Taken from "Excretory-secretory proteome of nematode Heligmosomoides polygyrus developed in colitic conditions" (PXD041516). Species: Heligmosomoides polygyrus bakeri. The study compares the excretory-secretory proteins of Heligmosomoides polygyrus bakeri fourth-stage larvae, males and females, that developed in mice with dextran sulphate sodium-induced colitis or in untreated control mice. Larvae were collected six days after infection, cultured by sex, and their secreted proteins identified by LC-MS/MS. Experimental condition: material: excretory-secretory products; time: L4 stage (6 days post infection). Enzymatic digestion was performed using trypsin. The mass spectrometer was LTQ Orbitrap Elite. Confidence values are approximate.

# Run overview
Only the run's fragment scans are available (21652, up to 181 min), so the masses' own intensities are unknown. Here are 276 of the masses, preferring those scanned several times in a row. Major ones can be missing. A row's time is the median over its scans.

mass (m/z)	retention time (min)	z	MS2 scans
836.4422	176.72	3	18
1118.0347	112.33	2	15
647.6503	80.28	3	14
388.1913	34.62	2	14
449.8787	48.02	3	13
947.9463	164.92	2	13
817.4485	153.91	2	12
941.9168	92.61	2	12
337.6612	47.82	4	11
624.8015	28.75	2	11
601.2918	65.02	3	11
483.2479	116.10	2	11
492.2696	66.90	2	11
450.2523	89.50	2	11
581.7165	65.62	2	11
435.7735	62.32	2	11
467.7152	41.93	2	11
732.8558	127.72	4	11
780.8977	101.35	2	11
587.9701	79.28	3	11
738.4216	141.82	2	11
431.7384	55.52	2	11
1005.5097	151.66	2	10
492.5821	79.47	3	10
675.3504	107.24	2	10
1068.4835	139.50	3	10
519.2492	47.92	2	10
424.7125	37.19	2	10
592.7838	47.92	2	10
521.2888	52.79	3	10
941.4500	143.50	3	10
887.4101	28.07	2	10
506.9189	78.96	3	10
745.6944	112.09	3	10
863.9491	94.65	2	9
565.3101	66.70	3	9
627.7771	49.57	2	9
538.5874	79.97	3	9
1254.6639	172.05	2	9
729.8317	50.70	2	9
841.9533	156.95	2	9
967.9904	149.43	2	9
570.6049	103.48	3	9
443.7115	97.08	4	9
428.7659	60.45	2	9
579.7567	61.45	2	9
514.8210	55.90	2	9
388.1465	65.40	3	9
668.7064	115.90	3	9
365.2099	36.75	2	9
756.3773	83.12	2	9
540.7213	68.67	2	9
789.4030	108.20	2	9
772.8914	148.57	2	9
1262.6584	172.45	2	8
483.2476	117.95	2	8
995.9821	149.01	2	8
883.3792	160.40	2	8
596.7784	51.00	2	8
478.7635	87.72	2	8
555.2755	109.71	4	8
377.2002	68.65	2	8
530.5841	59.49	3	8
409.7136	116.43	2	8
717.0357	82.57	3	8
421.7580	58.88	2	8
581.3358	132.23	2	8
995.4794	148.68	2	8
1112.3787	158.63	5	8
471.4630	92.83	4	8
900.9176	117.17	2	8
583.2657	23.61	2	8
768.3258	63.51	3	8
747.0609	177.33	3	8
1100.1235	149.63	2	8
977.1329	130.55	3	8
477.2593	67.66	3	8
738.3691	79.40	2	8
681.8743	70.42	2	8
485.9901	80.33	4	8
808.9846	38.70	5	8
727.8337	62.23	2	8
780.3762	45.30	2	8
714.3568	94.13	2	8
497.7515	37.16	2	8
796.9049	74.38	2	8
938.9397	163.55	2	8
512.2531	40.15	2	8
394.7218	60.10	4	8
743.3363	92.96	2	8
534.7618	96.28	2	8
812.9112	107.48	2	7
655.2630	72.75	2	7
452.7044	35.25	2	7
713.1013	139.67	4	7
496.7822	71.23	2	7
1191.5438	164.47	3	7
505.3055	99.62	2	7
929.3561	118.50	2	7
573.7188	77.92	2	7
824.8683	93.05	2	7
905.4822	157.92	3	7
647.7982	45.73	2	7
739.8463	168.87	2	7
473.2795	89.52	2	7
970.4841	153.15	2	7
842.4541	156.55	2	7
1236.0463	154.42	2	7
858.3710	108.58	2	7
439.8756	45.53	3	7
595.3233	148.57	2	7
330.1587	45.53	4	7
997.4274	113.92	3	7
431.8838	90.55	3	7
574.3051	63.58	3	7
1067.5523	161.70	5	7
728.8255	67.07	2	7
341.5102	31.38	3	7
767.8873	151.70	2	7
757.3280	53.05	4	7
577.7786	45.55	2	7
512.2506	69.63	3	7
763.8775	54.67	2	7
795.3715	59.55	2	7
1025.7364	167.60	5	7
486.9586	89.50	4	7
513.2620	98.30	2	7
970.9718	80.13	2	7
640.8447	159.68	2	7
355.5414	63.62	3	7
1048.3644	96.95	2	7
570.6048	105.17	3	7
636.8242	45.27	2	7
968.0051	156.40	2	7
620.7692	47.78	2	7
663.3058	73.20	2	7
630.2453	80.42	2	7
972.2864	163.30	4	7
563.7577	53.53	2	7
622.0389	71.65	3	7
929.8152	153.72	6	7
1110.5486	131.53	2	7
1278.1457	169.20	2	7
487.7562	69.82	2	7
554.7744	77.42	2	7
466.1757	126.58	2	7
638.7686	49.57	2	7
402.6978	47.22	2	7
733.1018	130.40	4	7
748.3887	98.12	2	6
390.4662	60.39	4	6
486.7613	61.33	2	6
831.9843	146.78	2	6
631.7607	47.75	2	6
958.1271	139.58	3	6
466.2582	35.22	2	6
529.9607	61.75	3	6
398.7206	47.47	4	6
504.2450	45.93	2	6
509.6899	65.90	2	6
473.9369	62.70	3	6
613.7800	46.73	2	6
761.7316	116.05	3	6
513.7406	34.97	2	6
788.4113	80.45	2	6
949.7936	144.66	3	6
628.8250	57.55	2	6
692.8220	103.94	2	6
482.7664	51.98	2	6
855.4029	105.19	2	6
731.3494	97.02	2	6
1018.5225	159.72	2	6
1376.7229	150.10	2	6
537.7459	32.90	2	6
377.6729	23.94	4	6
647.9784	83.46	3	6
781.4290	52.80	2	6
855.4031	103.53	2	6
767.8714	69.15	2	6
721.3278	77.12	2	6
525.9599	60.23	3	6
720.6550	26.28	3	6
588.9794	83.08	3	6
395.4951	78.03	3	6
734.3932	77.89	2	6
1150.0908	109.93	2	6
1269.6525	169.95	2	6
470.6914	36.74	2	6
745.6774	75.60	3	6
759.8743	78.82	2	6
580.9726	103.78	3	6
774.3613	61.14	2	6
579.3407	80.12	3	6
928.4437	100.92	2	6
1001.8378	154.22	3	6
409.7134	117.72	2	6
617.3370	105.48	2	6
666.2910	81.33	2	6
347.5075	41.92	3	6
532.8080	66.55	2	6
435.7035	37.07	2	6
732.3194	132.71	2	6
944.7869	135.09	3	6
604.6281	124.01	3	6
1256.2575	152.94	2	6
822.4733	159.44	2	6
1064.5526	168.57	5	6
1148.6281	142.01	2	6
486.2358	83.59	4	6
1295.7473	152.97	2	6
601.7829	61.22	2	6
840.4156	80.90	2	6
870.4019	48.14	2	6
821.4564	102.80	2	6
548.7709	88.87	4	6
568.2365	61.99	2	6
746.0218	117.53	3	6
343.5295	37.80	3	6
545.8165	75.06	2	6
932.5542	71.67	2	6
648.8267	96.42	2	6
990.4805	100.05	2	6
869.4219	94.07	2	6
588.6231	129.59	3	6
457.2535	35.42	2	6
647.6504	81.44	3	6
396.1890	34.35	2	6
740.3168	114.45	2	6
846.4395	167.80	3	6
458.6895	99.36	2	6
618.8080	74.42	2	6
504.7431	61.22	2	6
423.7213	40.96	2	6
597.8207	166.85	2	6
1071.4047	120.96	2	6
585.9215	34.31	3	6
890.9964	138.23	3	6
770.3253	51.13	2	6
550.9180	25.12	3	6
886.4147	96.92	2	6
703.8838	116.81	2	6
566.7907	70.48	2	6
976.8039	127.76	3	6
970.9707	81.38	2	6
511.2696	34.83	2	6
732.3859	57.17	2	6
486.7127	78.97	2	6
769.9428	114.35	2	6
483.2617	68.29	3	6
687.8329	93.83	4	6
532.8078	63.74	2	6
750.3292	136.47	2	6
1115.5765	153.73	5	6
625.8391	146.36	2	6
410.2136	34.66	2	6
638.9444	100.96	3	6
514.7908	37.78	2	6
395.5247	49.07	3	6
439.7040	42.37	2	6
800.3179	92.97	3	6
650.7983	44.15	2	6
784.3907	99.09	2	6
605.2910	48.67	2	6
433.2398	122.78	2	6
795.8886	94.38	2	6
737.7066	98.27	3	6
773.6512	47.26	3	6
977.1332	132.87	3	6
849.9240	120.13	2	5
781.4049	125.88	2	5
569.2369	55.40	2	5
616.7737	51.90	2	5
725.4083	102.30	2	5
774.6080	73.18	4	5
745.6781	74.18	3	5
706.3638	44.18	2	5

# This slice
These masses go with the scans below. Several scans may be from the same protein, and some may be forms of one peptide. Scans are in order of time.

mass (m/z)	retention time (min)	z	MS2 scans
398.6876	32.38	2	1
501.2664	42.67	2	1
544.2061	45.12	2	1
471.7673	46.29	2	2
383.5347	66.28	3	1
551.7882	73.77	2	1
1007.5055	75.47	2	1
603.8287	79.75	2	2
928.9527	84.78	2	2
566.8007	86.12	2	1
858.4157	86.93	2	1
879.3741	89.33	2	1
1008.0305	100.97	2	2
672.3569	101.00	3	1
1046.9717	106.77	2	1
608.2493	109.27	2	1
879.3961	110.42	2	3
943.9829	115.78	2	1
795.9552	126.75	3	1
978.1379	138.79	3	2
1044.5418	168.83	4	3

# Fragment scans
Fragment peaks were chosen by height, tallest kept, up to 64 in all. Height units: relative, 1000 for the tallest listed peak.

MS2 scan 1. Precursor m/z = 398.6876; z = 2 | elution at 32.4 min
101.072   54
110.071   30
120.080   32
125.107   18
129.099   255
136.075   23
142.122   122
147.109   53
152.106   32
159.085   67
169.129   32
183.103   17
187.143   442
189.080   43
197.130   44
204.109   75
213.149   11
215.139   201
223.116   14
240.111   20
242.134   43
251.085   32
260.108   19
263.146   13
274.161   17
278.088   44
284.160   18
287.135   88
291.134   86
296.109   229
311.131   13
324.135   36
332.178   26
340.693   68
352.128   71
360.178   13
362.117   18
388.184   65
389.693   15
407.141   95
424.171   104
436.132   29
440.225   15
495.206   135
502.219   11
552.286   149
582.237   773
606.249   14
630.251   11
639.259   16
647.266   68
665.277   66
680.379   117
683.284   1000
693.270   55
Labelled peaks: imm(Q) (101.07) | a2 (187.14) | b2-H2O (197.13) | b2 (215.14) | b3-H2O (284.16) | internal SAQ (287.14) | y2 (296.11) | internal TSAQ (388.18) | y3-NH3 (407.14) | y3 (424.17) | internal SAQC(mmts) (436.13) | y4 (495.21) | y5 (582.24) | y6-H2O (665.28) | y6 (683.28)
Hits:
1. ITSAQC(mmts)K, probability 99%

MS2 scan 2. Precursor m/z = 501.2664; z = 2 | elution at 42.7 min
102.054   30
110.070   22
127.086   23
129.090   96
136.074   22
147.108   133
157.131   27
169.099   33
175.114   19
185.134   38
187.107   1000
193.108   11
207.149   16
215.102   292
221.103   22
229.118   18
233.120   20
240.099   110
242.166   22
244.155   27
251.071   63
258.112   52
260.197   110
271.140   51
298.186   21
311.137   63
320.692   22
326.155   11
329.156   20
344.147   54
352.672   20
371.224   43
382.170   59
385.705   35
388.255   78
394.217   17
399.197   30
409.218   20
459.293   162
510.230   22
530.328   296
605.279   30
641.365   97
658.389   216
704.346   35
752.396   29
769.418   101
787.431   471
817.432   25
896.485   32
Labelled peaks: imm(E) (102.05) | a2 (187.11) | b2 (215.10) | internal VE (229.12) | y2 (260.20) | internal QAA (271.14) | b3 (344.15) | y3-NH3 (371.22) | y7-NH3++ (385.71) | y3 (388.26) | y7++ (394.22) | internal QAAQ (399.20) | y4 (459.29) | y5 (530.33) | y6-NH3 (641.37) | y6 (658.39) | y7-H2O (769.42) | y7 (787.43)
Hits:
1. DVEQAAQLK, probability 99%

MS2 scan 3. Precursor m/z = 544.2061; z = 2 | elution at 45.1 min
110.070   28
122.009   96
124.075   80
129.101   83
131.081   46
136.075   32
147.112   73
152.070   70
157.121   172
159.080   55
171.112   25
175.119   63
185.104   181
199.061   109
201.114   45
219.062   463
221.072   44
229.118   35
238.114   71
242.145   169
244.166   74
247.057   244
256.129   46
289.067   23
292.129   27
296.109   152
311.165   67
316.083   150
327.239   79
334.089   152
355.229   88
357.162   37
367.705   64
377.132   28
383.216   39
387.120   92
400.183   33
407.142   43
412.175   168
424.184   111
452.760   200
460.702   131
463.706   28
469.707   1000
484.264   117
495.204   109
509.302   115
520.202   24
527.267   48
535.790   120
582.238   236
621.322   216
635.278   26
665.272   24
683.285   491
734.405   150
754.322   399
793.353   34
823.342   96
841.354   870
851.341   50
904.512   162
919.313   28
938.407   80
Labelled peaks: a1 (122.01) | y1-H2O (129.10) | y1 (147.11) | a2 (219.06) | b2 (247.06) | internal PSA (256.13) | y2 (296.11) | b3 (334.09) | b4-H2O (387.12) | y3-NH3 (407.14) | y8-H2O++ (412.18) | y9-H2O++ (460.70) | y9++ (469.71) | y4 (495.20) | y5 (582.24) | y6-H2O (665.27) | y6 (683.29) | y7 (754.32) | y8-H2O (823.34) | y8 (841.35) | y9 (938.41)
Hits:
1. C(mmts)PSATSAQC(mmts)K, probability 99%

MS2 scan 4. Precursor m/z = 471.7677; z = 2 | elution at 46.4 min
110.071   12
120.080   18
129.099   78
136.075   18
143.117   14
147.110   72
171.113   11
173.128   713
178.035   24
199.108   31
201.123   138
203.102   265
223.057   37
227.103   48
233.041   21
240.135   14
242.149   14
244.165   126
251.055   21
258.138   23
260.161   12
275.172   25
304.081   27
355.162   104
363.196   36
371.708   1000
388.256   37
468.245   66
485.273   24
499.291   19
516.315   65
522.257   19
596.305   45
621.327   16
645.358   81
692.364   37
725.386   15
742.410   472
Labelled peaks: a2 (173.13) | internal PE-CO (199.11) | b2 (201.12) | internal PE (227.10) | internal QL (242.15) | y2 (275.17) | internal PEQ (355.16) | y6-NH3++ (363.20) | y6++ (371.71) | y3 (388.26) | internal LPEQ (468.25) | y4-NH3 (499.29) | y4 (516.32) | internal PEQLQ (596.31) | y5 (645.36) | y6-NH3 (725.39) | y6 (742.41)
Hits:
1. SLPEQLQK, probability 99%

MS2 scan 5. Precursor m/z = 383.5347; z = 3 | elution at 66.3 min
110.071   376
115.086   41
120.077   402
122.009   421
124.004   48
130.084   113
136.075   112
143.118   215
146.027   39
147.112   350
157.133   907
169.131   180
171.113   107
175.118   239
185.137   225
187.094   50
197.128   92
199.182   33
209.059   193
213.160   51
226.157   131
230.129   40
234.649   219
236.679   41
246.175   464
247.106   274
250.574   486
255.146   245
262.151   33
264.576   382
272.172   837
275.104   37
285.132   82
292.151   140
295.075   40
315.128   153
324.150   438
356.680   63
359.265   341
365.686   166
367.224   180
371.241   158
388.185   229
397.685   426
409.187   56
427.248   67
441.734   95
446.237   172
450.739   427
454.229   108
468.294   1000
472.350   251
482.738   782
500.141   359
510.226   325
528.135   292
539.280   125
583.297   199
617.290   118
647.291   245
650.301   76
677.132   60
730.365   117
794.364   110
Labelled peaks: imm(H) (110.07) | a2 (157.13) | y1 (175.12) | y4-NH3++ (247.11) | y2 (262.15) | y5-CH4SO++ (292.15) | y5++ (324.15) | y6-CH4SO++ (365.69) | y6++ (397.69) | y3 (409.19) | y4-CH4SO (446.24) | y8-CH4SO++ (450.74) | y7++ (454.23) | y8++ (482.74) | y9++ (539.28) | y5-CH4SO (583.30) | y5 (647.29) | y6-CH4SO (730.37) | y6 (794.36)
Hits:
1. ALGLFHTM(ox)SR, probability 99%

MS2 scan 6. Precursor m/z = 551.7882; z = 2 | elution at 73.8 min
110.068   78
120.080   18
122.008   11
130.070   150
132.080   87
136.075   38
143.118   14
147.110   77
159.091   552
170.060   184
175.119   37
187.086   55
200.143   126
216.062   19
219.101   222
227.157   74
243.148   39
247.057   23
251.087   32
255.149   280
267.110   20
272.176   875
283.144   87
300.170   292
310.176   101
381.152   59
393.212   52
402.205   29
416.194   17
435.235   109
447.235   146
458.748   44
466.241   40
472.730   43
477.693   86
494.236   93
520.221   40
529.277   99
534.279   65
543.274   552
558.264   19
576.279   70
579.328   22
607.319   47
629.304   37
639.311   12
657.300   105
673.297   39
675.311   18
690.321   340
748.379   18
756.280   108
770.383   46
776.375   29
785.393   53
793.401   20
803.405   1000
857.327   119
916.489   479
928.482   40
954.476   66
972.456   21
Labelled peaks: imm(Y) (136.08) | imm(W) (159.09) | internal EH (267.11) | a2 (272.18) | b2 (300.17) | y2 (310.18) | internal NEH (381.15) | y6++ (402.21) | y3 (447.24) | y7++ (458.75) | internal INEH (494.24) | p-NH3++ (543.27) | y4-H2O (558.26) | y4 (576.28) | b5-NH3 (639.31) | y5-NH3 (673.30) | y5 (690.32) | b6-NH3 (776.38) | y6-H2O (785.39) | b6 (793.40) | y6 (803.41) | y7 (916.49)
Hits:
1. WLINEHYK, probability 99%

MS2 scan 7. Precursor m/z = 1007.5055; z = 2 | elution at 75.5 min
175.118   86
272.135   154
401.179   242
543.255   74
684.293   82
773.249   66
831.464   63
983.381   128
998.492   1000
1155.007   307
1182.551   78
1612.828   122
Labelled peaks: y1 (175.12) | b2 (272.14) | b3 (401.18) | b6 (684.29) | y8 (831.46) | p-NH3++ (998.49) | b10 (1182.55) | y15 (1612.83)
Hits:
1. RDEPGELQQESISAINAR as its M+1 isotope, probability 90%

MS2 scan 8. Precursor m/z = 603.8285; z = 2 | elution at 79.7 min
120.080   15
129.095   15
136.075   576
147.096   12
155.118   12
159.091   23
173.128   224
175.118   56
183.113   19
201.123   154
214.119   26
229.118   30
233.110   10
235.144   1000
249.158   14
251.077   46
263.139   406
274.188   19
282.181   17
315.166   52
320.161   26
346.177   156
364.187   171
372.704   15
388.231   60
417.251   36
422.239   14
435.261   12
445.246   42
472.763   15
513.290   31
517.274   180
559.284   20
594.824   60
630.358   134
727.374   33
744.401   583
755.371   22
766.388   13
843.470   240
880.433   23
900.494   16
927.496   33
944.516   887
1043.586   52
Labelled peaks: imm(Y) (136.08) | internal VT-CO (173.13) | y1 (175.12) | internal VT-H2O (183.11) | internal VT (201.12) | internal VN (214.12) | a2 (235.14) | b2 (263.14) | y2 (274.19) | internal TVN (315.17) | b3-H2O (346.18) | b3 (364.19) | y6++ (372.70) | y3 (388.23) | y7++ (422.24) | b4-H2O (445.25) | y8++ (472.76) | y9-H2O++ (513.29) | y4 (517.27) | b5-H2O (559.28) | p-H2O++ (594.82) | y5 (630.36) | y6-NH3 (727.37) | y6 (744.40) | y7 (843.47) | y8-NH3 (927.50) | y8 (944.52) | y9 (1043.59)
Hits:
1. YVTVNIENVR, probability 99%

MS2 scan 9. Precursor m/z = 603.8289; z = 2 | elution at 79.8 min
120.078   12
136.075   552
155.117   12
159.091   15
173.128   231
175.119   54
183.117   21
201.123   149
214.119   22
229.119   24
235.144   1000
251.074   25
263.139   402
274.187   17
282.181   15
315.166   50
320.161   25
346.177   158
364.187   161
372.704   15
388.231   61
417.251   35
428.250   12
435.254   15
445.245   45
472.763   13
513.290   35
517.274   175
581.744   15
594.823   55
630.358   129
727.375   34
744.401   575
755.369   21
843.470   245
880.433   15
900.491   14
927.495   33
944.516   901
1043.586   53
The same precursor as scan 8 and at about the same time. Recurring here: that scan's y4, y5, y6, y6++, y7, y8, y8++ and y9.
Labelled peaks: imm(Y) (136.08) | internal VT-CO (173.13) | y1 (175.12) | internal VT (201.12) | internal VN (214.12) | a2 (235.14) | b2 (263.14) | y2 (274.19) | internal TVN (315.17) | b3-H2O (346.18) | b3 (364.19) | y6++ (372.70) | y3 (388.23) | internal TVNI (428.25) | b4-H2O (445.25) | y8++ (472.76) | y9-H2O++ (513.29) | y4 (517.27) | p-H2O++ (594.82) | y5 (630.36) | y6-NH3 (727.38) | y6 (744.40) | y7 (843.47) | y8-NH3 (927.50) | y8 (944.52) | y9 (1043.59)
Hits:
1. YVTVNIENVR, probability 99%

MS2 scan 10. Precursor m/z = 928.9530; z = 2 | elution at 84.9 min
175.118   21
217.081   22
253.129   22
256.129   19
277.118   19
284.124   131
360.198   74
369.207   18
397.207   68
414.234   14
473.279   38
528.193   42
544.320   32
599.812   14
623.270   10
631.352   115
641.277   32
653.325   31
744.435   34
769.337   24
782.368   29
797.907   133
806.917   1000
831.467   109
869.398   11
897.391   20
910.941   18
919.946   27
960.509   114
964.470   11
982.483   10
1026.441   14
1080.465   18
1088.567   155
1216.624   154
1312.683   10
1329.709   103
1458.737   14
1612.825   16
Labelled peaks: y1 (175.12) | a2 (217.08) | internal EPG (284.12) | y3 (360.20) | internal PGEL (397.21) | y4 (473.28) | b5 (528.19) | y5 (544.32) | y11-H2O++ (599.81) | b6-H2O (623.27) | y6 (631.35) | b6 (641.28) | internal PGELQQ (653.33) | y7 (744.44) | b7 (769.34) | y15-H2O++ (797.91) | y15++ (806.92) | y8 (831.47) | a8 (869.40) | b8 (897.39) | p-H2O++ (919.95) | y9 (960.51) | b9 (1026.44) | y10 (1088.57) | y11 (1216.62) | y12-NH3 (1312.68) | y12 (1329.71) | y15 (1612.83)
Hits:
1. DEPGELQQESISAINAR, probability 99%

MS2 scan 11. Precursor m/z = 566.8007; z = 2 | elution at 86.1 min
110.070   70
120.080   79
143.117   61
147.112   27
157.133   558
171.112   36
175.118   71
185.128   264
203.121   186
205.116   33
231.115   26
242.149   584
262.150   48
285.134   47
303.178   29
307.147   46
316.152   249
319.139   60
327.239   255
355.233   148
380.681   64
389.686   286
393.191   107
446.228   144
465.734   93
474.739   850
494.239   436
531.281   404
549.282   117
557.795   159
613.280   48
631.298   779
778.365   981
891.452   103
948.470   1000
Relative to scan 5, the neutral mass is about 16.00 Da lighter. Recurring here: that scan's y1 and y2. Moved by the same mass, divided by the ion's charge: that scan's y3 to 393.19, y5 to 631.30, y5++ to 316.15, y6 to 778.37, y6++ to 389.69.
Labelled peaks: imm(H) (110.07) | imm(F) (120.08) | internal LG-CO (143.12) | a2 (157.13) | internal LG (171.11) | y1 (175.12) | b2 (185.13) | b3 (242.15) | y2 (262.15) | internal FH (285.13) | y5-H2O++ (307.15) | y5++ (316.15) | a4 (327.24) | b4 (355.23) | y6-H2O++ (380.68) | y6++ (389.69) | y3 (393.19) | y7++ (446.23) | y8-H2O++ (465.73) | y8++ (474.74) | y4 (494.24) | y9++ (531.28) | p-H2O++ (557.80) | y5 (631.30) | y6 (778.37) | y7 (891.45) | y8 (948.47)
Hits:
1. ALGLFHTMSR, probability 99%

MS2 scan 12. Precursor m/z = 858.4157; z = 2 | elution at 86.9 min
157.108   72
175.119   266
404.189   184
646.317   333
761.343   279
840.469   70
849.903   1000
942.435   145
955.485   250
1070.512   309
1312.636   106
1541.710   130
Labelled peaks: y1-H2O (157.11) | y1 (175.12) | y4 (404.19) | y6 (646.32) | y7 (761.34) | p-NH3++ (849.90) | b8 (955.49) | b9 (1070.51) | b11 (1312.64) | b14 (1541.71)
Hits:
1. RQAEEIIDDIEGGDR, probability 90%

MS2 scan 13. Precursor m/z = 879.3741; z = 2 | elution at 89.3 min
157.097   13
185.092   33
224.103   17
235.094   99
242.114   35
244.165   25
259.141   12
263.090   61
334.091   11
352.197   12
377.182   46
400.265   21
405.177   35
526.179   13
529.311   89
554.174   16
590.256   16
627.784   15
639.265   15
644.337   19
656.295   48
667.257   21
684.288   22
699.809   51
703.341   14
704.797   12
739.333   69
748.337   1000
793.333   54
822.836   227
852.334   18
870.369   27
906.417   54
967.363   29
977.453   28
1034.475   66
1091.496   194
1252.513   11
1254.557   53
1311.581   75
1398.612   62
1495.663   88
Labelled peaks: internal PS-CO (157.10) | internal PS (185.09) | internal PSG-H2O (224.10) | a2 (235.09) | internal PSG (242.11) | y2 (244.17) | b2 (263.09) | internal C(mmts)PS (334.09) | y3 (400.27) | internal PSGY (405.18) | y4 (529.31) | y11++ (627.78) | a6 (639.27) | y5 (644.34) | y12++ (656.30) | b6 (667.26) | y13++ (699.81) | y14-H2O++ (739.33) | y14++ (748.34) | y6 (793.33) | y15++ (822.84) | b9 (852.33) | p-H2O++ (870.37) | y7 (906.42) | y8 (977.45) | y9 (1034.48) | y10 (1091.50) | y11 (1254.56) | y12 (1311.58) | y13 (1398.61) | y14 (1495.66)
Hits:
1. IC(mmts)PSGYGGALC(mmts)DERPK, probability 99%

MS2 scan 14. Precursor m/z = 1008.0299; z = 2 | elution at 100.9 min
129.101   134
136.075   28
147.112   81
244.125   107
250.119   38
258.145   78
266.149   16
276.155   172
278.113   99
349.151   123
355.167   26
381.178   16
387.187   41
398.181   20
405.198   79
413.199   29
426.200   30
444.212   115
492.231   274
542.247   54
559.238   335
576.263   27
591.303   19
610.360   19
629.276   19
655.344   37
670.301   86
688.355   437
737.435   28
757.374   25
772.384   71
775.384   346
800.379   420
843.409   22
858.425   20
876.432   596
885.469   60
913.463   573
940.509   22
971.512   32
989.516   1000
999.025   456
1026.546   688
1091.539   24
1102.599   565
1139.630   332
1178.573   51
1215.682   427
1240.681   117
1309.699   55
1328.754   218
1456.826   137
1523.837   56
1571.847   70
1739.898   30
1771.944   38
Labelled peaks: y1-H2O (129.10) | y1 (147.11) | b2 (244.13) | y2-H2O (258.15) | y2 (276.16) | y3-H2O (387.19) | y3 (405.20) | b4-H2O (426.20) | b4 (444.21) | y4 (492.23) | internal PVSEE (542.25) | b5 (559.24) | y5 (591.30) | y6 (688.36) | y7-H2O (757.37) | a7 (772.38) | y7 (775.38) | b7 (800.38) | y8-H2O (858.43) | y8 (876.43) | a8 (885.47) | b8 (913.46) | y9-H2O (971.51) | y9 (989.52) | p-H2O++ (999.03) | b9 (1026.55) | y10 (1102.60) | b10 (1139.63) | y11 (1215.68) | b11 (1240.68) | b12-H2O (1309.70) | y12 (1328.75) | y13 (1456.83) | b14 (1523.84) | y14 (1571.85) | b16 (1739.90) | y16 (1771.94)
Hits:
1. KDAEDQLLIITSPVSEEK, probability 99%

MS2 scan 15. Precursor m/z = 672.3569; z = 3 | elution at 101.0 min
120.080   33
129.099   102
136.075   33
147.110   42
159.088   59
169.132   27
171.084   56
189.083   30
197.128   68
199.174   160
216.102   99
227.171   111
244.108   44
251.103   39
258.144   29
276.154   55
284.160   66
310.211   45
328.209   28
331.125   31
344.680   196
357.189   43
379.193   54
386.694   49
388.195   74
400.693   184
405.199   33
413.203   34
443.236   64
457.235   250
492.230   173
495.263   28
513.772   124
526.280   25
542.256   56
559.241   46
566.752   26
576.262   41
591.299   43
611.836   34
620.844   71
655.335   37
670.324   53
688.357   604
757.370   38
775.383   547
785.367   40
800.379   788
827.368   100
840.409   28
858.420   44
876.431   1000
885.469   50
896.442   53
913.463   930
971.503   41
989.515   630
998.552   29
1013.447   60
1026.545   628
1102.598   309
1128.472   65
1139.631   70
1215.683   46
The same neutral mass as scan 14, at another charge and at about the same time. Shared peaks include scan 14's y4, y5, y6, y7, y8, y9, y10 and y11.
Labelled peaks: y1 (147.11) | internal PV-CO (169.13) | internal PV (197.13) | y2-H2O (258.14) | y2 (276.15) | internal SPV (284.16) | y6++ (344.68) | y7-H2O++ (379.19) | y7++ (388.20) | b7++ (400.69) | y3 (405.20) | internal PVSE (413.20) | b8++ (457.24) | y4 (492.23) | y9++ (495.26) | b9++ (513.77) | b5 (559.24) | y5 (591.30) | b11-H2O++ (611.84) | b11++ (620.84) | y6 (688.36) | y7-H2O (757.37) | y7 (775.38) | b7 (800.38) | y8-H2O (858.42) | y8 (876.43) | a8 (885.47) | b8-NH3 (896.44) | b8 (913.46) | y9-H2O (971.50) | y9 (989.52) | a9 (998.55) | b9 (1026.55) | y10 (1102.60) | b10 (1139.63) | y11 (1215.68)
Hits:
1. KDAEDQLLIITSPVSEEK, probability 99%

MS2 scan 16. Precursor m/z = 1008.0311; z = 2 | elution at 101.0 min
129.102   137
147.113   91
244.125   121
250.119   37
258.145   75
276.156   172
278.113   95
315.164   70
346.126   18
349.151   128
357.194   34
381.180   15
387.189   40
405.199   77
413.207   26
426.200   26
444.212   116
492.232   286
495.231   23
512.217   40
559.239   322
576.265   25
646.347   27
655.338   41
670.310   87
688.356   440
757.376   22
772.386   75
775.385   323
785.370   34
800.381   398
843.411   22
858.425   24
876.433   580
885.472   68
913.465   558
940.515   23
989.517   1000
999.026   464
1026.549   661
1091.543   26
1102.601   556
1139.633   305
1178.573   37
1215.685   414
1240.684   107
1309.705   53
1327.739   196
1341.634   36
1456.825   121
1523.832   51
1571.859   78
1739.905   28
The same neutral mass as scan 15, at another charge and at about the same time. The peaks in common include scan 15's y3, y4, y6, y7, y8, y9, y10 and y11.
Labelled peaks: y1-H2O (129.10) | y1 (147.11) | y2-H2O (258.15) | y2 (276.16) | b3 (315.16) | internal SEE (346.13) | y3-H2O (387.19) | y3 (405.20) | internal PVSE (413.21) | b4-H2O (426.20) | b4 (444.21) | y4 (492.23) | b5 (559.24) | y6 (688.36) | y7-H2O (757.38) | a7 (772.39) | y7 (775.39) | b7 (800.38) | y8-H2O (858.43) | y8 (876.43) | a8 (885.47) | b8 (913.47) | y9 (989.52) | p-H2O++ (999.03) | b9 (1026.55) | y10 (1102.60) | b10 (1139.63) | y11 (1215.69) | b11 (1240.68) | b12-H2O (1309.71) | y13 (1456.83) | b14 (1523.83) | y14 (1571.86) | b16 (1739.91)
Hits:
1. KDAEDQLLIITSPVSEEK, probability 99%

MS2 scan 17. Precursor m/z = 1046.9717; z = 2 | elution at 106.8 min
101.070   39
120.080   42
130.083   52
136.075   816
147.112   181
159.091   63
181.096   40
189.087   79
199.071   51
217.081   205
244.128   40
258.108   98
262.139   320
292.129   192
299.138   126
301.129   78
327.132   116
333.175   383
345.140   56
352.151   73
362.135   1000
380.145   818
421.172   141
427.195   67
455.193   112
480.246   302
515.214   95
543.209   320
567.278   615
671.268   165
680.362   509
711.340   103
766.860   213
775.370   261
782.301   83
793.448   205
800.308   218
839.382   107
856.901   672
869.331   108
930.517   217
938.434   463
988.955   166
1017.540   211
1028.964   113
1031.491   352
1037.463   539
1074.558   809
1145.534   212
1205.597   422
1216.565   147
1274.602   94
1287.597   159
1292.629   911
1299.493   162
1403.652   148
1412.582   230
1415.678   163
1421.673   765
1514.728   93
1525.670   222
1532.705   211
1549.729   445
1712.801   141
Labelled peaks: imm(Q) (101.07) | imm(F) (120.08) | imm(Y) (136.08) | y1 (147.11) | a2 (189.09) | b2-H2O (199.07) | b2 (217.08) | y2-H2O (244.13) | internal QE (258.11) | y2 (262.14) | internal YQ (292.13) | internal YY-CO (299.14) | internal YY (327.13) | y3 (333.18) | internal QES (345.14) | a3 (352.15) | b3-H2O (362.14) | b3 (380.15) | internal YQE (421.17) | internal YYQ (455.19) | y4 (480.25) | a4 (515.21) | b4 (543.21) | y5 (567.28) | b5 (671.27) | y6 (680.36) | y13++ (711.34) | y14-NH3++ (766.86) | y14++ (775.37) | b6-H2O (782.30) | y7 (793.45) | b6 (800.31) | y15++ (856.90) | b7-H2O (869.33) | y16++ (938.43) | y17++ (988.96) | y9 (1017.54) | p-H2O++ (1037.46) | y10 (1074.56) | y11 (1205.60) | y12 (1292.63) | b11 (1299.49) | y13-H2O (1403.65) | b12 (1412.58) | y13 (1421.67) | b13 (1525.67) | y14-NH3 (1532.71) | y14 (1549.73) | y15 (1712.80)
Hits:
1. DTYYQESMGSHILSFADK as its M+1 isotope, probability 99%

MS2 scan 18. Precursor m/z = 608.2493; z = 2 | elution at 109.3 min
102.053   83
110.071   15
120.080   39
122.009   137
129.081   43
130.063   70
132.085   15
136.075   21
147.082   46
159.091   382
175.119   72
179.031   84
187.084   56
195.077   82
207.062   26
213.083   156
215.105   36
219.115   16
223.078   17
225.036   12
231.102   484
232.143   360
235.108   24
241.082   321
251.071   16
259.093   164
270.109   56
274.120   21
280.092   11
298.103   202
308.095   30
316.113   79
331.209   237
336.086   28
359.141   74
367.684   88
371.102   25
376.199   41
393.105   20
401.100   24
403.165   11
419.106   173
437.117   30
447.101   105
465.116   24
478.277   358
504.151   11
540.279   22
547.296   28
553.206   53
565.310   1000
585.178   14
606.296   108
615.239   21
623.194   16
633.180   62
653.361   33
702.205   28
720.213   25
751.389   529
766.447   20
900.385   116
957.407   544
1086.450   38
Labelled peaks: a1 (102.05) | imm(F) (120.08) | imm(W) (159.09) | y1 (175.12) | y2 (232.14) | internal SF (235.11) | b2-H2O (241.08) | b2 (259.09) | internal WS (274.12) | b3-H2O (298.10) | b3 (316.11) | y3 (331.21) | internal C(mmts)W (336.09) | y6-NH3++ (367.68) | y6++ (376.20) | internal GC(mmts)W (393.11) | a4 (437.12) | b4-H2O (447.10) | b4 (465.12) | y4 (478.28) | y5-H2O (547.30) | y5 (565.31) | b5-H2O (633.18) | b6-H2O (720.21) | y6 (751.39) | y7 (900.39) | y8 (957.41) | y9 (1086.45)
Hits:
1. EEGC(mmts)WSFVGR, probability 99%

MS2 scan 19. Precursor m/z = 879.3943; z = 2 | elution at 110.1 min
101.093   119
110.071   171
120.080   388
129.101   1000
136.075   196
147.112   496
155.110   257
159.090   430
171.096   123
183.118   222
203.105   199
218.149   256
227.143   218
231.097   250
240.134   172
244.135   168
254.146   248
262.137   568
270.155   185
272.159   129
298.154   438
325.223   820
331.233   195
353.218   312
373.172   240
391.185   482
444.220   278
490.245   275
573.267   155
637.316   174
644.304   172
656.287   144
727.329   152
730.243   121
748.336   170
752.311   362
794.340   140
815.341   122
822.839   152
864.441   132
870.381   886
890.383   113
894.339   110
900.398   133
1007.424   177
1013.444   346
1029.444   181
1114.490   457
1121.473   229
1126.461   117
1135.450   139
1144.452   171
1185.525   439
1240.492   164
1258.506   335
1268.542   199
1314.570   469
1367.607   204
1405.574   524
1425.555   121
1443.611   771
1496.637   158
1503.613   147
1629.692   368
Labelled peaks: imm(F) (120.08) | y1-H2O (129.10) | y1 (147.11) | imm(W) (159.09) | y2 (262.14) | b2-NH3 (298.15) | y3-H2O (373.17) | y3 (391.19) | b3 (444.22) | y4 (490.25) | b4 (573.27) | y5 (637.32) | b5 (644.30) | b6-H2O (727.33) | y13++ (815.34) | y7 (864.44) | p-H2O++ (870.38) | b7 (894.34) | b8 (1007.42) | y8 (1013.44) | y9 (1114.49) | b9 (1121.47) | y10 (1185.53) | b10 (1268.54) | y11 (1314.57) | b11 (1367.61) | y12 (1443.61) | b12 (1496.64) | y13 (1629.69)
Hits:
1. KWEEATC(mmts)INFVEDK, probability 99%

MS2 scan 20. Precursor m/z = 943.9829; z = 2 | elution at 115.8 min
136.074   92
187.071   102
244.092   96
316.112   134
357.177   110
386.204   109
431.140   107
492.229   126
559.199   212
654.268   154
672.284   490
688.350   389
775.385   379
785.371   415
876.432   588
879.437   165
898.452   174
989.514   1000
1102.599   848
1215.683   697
Compared with scan 14, the neutral mass is about 128.09 Da lighter. Shared peaks include scan 14's y4, y6, y7, y8, y9, y10 and y11. Moved by the same mass: that scan's b4 to 316.11 (b3 here), b5 to 431.14 (b4 here), b7 to 672.28 (b6 here), b8 to 785.37 (b7 here), b9 to 898.45 (b8 here).
Labelled peaks: b2 (187.07) | internal DQ (244.09) | b3 (316.11) | internal DQL (357.18) | b4 (431.14) | y4 (492.23) | b5 (559.20) | b6-H2O (654.27) | b6 (672.28) | y6 (688.35) | y7 (775.39) | b7 (785.37) | y8 (876.43) | b8 (898.45) | y9 (989.51) | y10 (1102.60) | y11 (1215.68)
Hits:
1. DAEDQLLIITSPVSEEK, probability 99%

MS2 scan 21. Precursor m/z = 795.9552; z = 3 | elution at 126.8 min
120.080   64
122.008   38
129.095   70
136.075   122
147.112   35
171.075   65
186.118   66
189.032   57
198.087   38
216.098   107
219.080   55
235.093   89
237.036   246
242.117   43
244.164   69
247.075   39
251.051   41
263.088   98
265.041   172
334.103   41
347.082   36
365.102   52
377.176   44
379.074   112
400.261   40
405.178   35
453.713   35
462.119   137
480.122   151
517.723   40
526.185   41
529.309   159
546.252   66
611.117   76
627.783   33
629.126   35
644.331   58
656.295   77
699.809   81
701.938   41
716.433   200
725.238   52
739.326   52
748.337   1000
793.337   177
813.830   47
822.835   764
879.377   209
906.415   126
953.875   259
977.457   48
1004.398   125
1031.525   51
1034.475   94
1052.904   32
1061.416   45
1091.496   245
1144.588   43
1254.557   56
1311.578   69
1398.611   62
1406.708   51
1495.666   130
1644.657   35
Against scan 13, this peptide measures about 628.11 Da heavier. Shared peaks include scan 13's y11++, y12, y12++, y13, y13++, y14, y14++ and y15++.
Labelled peaks: imm(Y) (136.08) | y1 (147.11) | internal NT-H2O (198.09) | internal NT (216.10) | internal C(mmts)I-CO (235.09) | a2 (237.04) | y2 (244.16) | internal TC(mmts) (251.05) | internal C(mmts)I (263.09) | b3 (379.07) | internal PSGY (405.18) | y7++ (453.71) | b4 (480.12) | y4 (529.31) | y10++ (546.25) | y11++ (627.78) | y5 (644.33) | y12++ (656.30) | y13++ (699.81) | y14-H2O++ (739.33) | y14++ (748.34) | y6 (793.34) | y15-H2O++ (813.83) | y15++ (822.84) | y16++ (879.38) | y7 (906.42) | y17++ (953.88) | y8 (977.46) | y18++ (1004.40) | y9 (1034.48) | y19-NH3++ (1052.90) | y19++ (1061.42) | y10 (1091.50) | y11 (1254.56) | y12 (1311.58) | y13 (1398.61) | y14 (1495.67) | y15 (1644.66)
Hits:
1. DC(mmts)NTC(mmts)IC(mmts)PSGYGGALC(mmts)DERPK, probability 99%

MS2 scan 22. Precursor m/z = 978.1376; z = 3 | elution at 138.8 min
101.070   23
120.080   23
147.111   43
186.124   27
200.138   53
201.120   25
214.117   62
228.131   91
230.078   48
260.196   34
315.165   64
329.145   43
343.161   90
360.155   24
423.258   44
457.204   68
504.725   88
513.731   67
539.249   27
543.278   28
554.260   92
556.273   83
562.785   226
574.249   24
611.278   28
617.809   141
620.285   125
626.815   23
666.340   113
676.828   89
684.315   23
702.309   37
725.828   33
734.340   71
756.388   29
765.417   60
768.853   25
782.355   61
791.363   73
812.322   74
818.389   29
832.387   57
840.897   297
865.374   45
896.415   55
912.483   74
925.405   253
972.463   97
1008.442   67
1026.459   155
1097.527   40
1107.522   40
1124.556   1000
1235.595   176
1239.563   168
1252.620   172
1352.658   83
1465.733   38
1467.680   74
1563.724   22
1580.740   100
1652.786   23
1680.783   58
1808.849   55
Labelled peaks: imm(Q) (101.07) | imm(F) (120.08) | y1 (147.11) | internal VN-CO (186.12) | internal VN (214.12) | internal DN (230.08) | y2 (260.20) | internal TVN (315.17) | internal DNV (329.15) | internal NID (343.16) | internal PDF (360.16) | y3 (423.26) | internal NIDN (457.20) | b8-H2O++ (504.73) | b8++ (513.73) | b9-H2O++ (554.26) | y9++ (562.79) | internal PDFVD (574.25) | b10-H2O++ (611.28) | y10-H2O++ (617.81) | b10++ (620.29) | y10++ (626.82) | y5 (666.34) | b11++ (676.83) | internal PDFVDQ (702.31) | b12-NH3++ (725.83) | b12++ (734.34) | y6 (765.42) | b13-H2O++ (782.36) | b13++ (791.36) | b6 (812.32) | b14-NH3++ (832.39) | b14++ (840.90) | b15-NH3++ (896.42) | y7 (912.48) | b7 (925.41) | p-NH3+++ (972.46) | b8-H2O (1008.44) | b8 (1026.46) | b9-H2O (1107.52) | y9 (1124.56) | y10-NH3 (1235.60) | b10 (1239.56) | y10 (1252.62) | b11 (1352.66) | y12 (1465.73) | b12 (1467.68) | b13-H2O (1563.72) | a14 (1652.79) | b14 (1680.78) | b15 (1808.85)
Hits:
1. YDRDDFITVNIDNVQPDFVDQYIK, probability 99%

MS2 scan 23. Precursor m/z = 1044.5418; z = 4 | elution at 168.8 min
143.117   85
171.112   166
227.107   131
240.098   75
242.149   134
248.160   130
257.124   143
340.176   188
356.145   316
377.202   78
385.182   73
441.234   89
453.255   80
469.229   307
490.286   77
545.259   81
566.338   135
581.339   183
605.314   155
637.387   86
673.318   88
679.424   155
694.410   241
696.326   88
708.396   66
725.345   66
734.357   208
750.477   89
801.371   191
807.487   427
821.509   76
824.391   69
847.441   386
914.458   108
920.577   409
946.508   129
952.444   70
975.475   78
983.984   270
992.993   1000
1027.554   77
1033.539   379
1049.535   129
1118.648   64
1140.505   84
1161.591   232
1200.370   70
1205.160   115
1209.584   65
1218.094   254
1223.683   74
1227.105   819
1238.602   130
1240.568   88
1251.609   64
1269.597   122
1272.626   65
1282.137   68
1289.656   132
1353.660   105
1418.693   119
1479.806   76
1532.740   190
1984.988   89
Labelled peaks: a2 (143.12) | b2 (171.11) | b3 (242.15) | y2 (248.16) | internal QQ (257.12) | internal PEE (356.15) | y3 (377.20) | internal QQQ (385.18) | internal PEEI (469.23) | y4 (490.29) | y5 (605.31) | b7 (694.41) | internal PQNLNE (696.33) | y6 (734.36) | y7 (847.44) | b9 (920.58) | y8 (946.51) | y17-H2O++ (983.98) | y17++ (992.99) | y9 (1033.54) | y18++ (1049.54) | b11-H2O (1118.65) | y10 (1161.59) | y21-H2O++ (1218.09) | b12 (1223.68) | y21++ (1227.11) | y11-NH3 (1272.63) | y22-H2O++ (1282.14) | y11 (1289.66) | y12 (1418.69) | y13 (1532.74) | y17 (1984.99)
Hits:
1. AVAPEILLISESLQQQPEEIPQNLNEQQSVLEDLETK as its M+2 isotope, probability 90%

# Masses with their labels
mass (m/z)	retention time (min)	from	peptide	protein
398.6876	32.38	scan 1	ITSAQC(mmts)K	Metalloendopeptidase (A0A183G4Z8)
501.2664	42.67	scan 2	DVEQAAQLK	KASH domain-containing protein (A0A3P8AH06)
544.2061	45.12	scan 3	C(mmts)PSATSAQC(mmts)K	Metalloendopeptidase (A0A183G4Z8)
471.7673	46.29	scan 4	SLPEQLQK	KASH domain-containing protein (A0A3P8AH06)
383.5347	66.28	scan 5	ALGLFHTM(ox)SR	Metalloendopeptidase (A0A183G4Z8)
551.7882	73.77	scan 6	WLINEHYK	Metalloendopeptidase (A0A183G4Z8)
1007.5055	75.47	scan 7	RDEPGELQQESISAINAR as its M+1 isotope	Metalloendopeptidase (A0A183G4Z8)
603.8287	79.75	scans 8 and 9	YVTVNIENVR	Metalloendopeptidase (A0A183G4Z8)
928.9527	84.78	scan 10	DEPGELQQESISAINAR	Metalloendopeptidase (A0A183G4Z8)
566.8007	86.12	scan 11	ALGLFHTMSR	Metalloendopeptidase (A0A183G4Z8)
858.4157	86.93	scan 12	RQAEEIIDDIEGGDR	Metalloendopeptidase (A0A183G4Z8)
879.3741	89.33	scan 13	IC(mmts)PSGYGGALC(mmts)DERPK	Metalloendopeptidase (A0A183G4Z8)
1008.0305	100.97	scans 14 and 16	KDAEDQLLIITSPVSEEK	KASH domain-containing protein (A0A3P8AH06)
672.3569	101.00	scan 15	KDAEDQLLIITSPVSEEK	KASH domain-containing protein (A0A3P8AH06)
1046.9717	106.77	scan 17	DTYYQESMGSHILSFADK as its M+1 isotope	Metalloendopeptidase (A0A183G4Z8)
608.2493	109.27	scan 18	EEGC(mmts)WSFVGR	Metalloendopeptidase (A0A183G4Z8)
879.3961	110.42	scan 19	KWEEATC(mmts)INFVEDK	Metalloendopeptidase (A0A183G4Z8)
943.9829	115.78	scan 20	DAEDQLLIITSPVSEEK	KASH domain-containing protein (A0A3P8AH06)
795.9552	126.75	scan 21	DC(mmts)NTC(mmts)IC(mmts)PSGYGGALC(mmts)DERPK	Metalloendopeptidase (A0A183G4Z8)
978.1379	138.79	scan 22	YDRDDFITVNIDNVQPDFVDQYIK	Metalloendopeptidase (A0A183G4Z8)
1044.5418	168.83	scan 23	AVAPEILLISESLQQQPEEIPQNLNEQQSVLEDLETK as its M+2 isotope	KASH domain-containing protein (A0A3P8AH06)

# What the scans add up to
- Scans 1, 3, 5, 6, 7, 8, 9, 10, 11, 12, 13, 17, 18, 19, 21 and 22: 14 peptides of Metalloendopeptidase (HPBE_LOCUS16642, A0A183G4Z8). These scans cover residues 127-141, 183-196, 261-294, 332-349, 362-371, 483-500, 618-627, 668-677, 742-749, 757-763 and 772-792 of its 874 residues.
- Scans 2, 4, 14, 15, 16, 20 and 23: 5 peptides of KASH domain-containing protein (HPBE_LOCUS4197, A0A3P8AH06). These scans cover residues 906-913, 924-969 and 1026-1043 of its 1528 residues.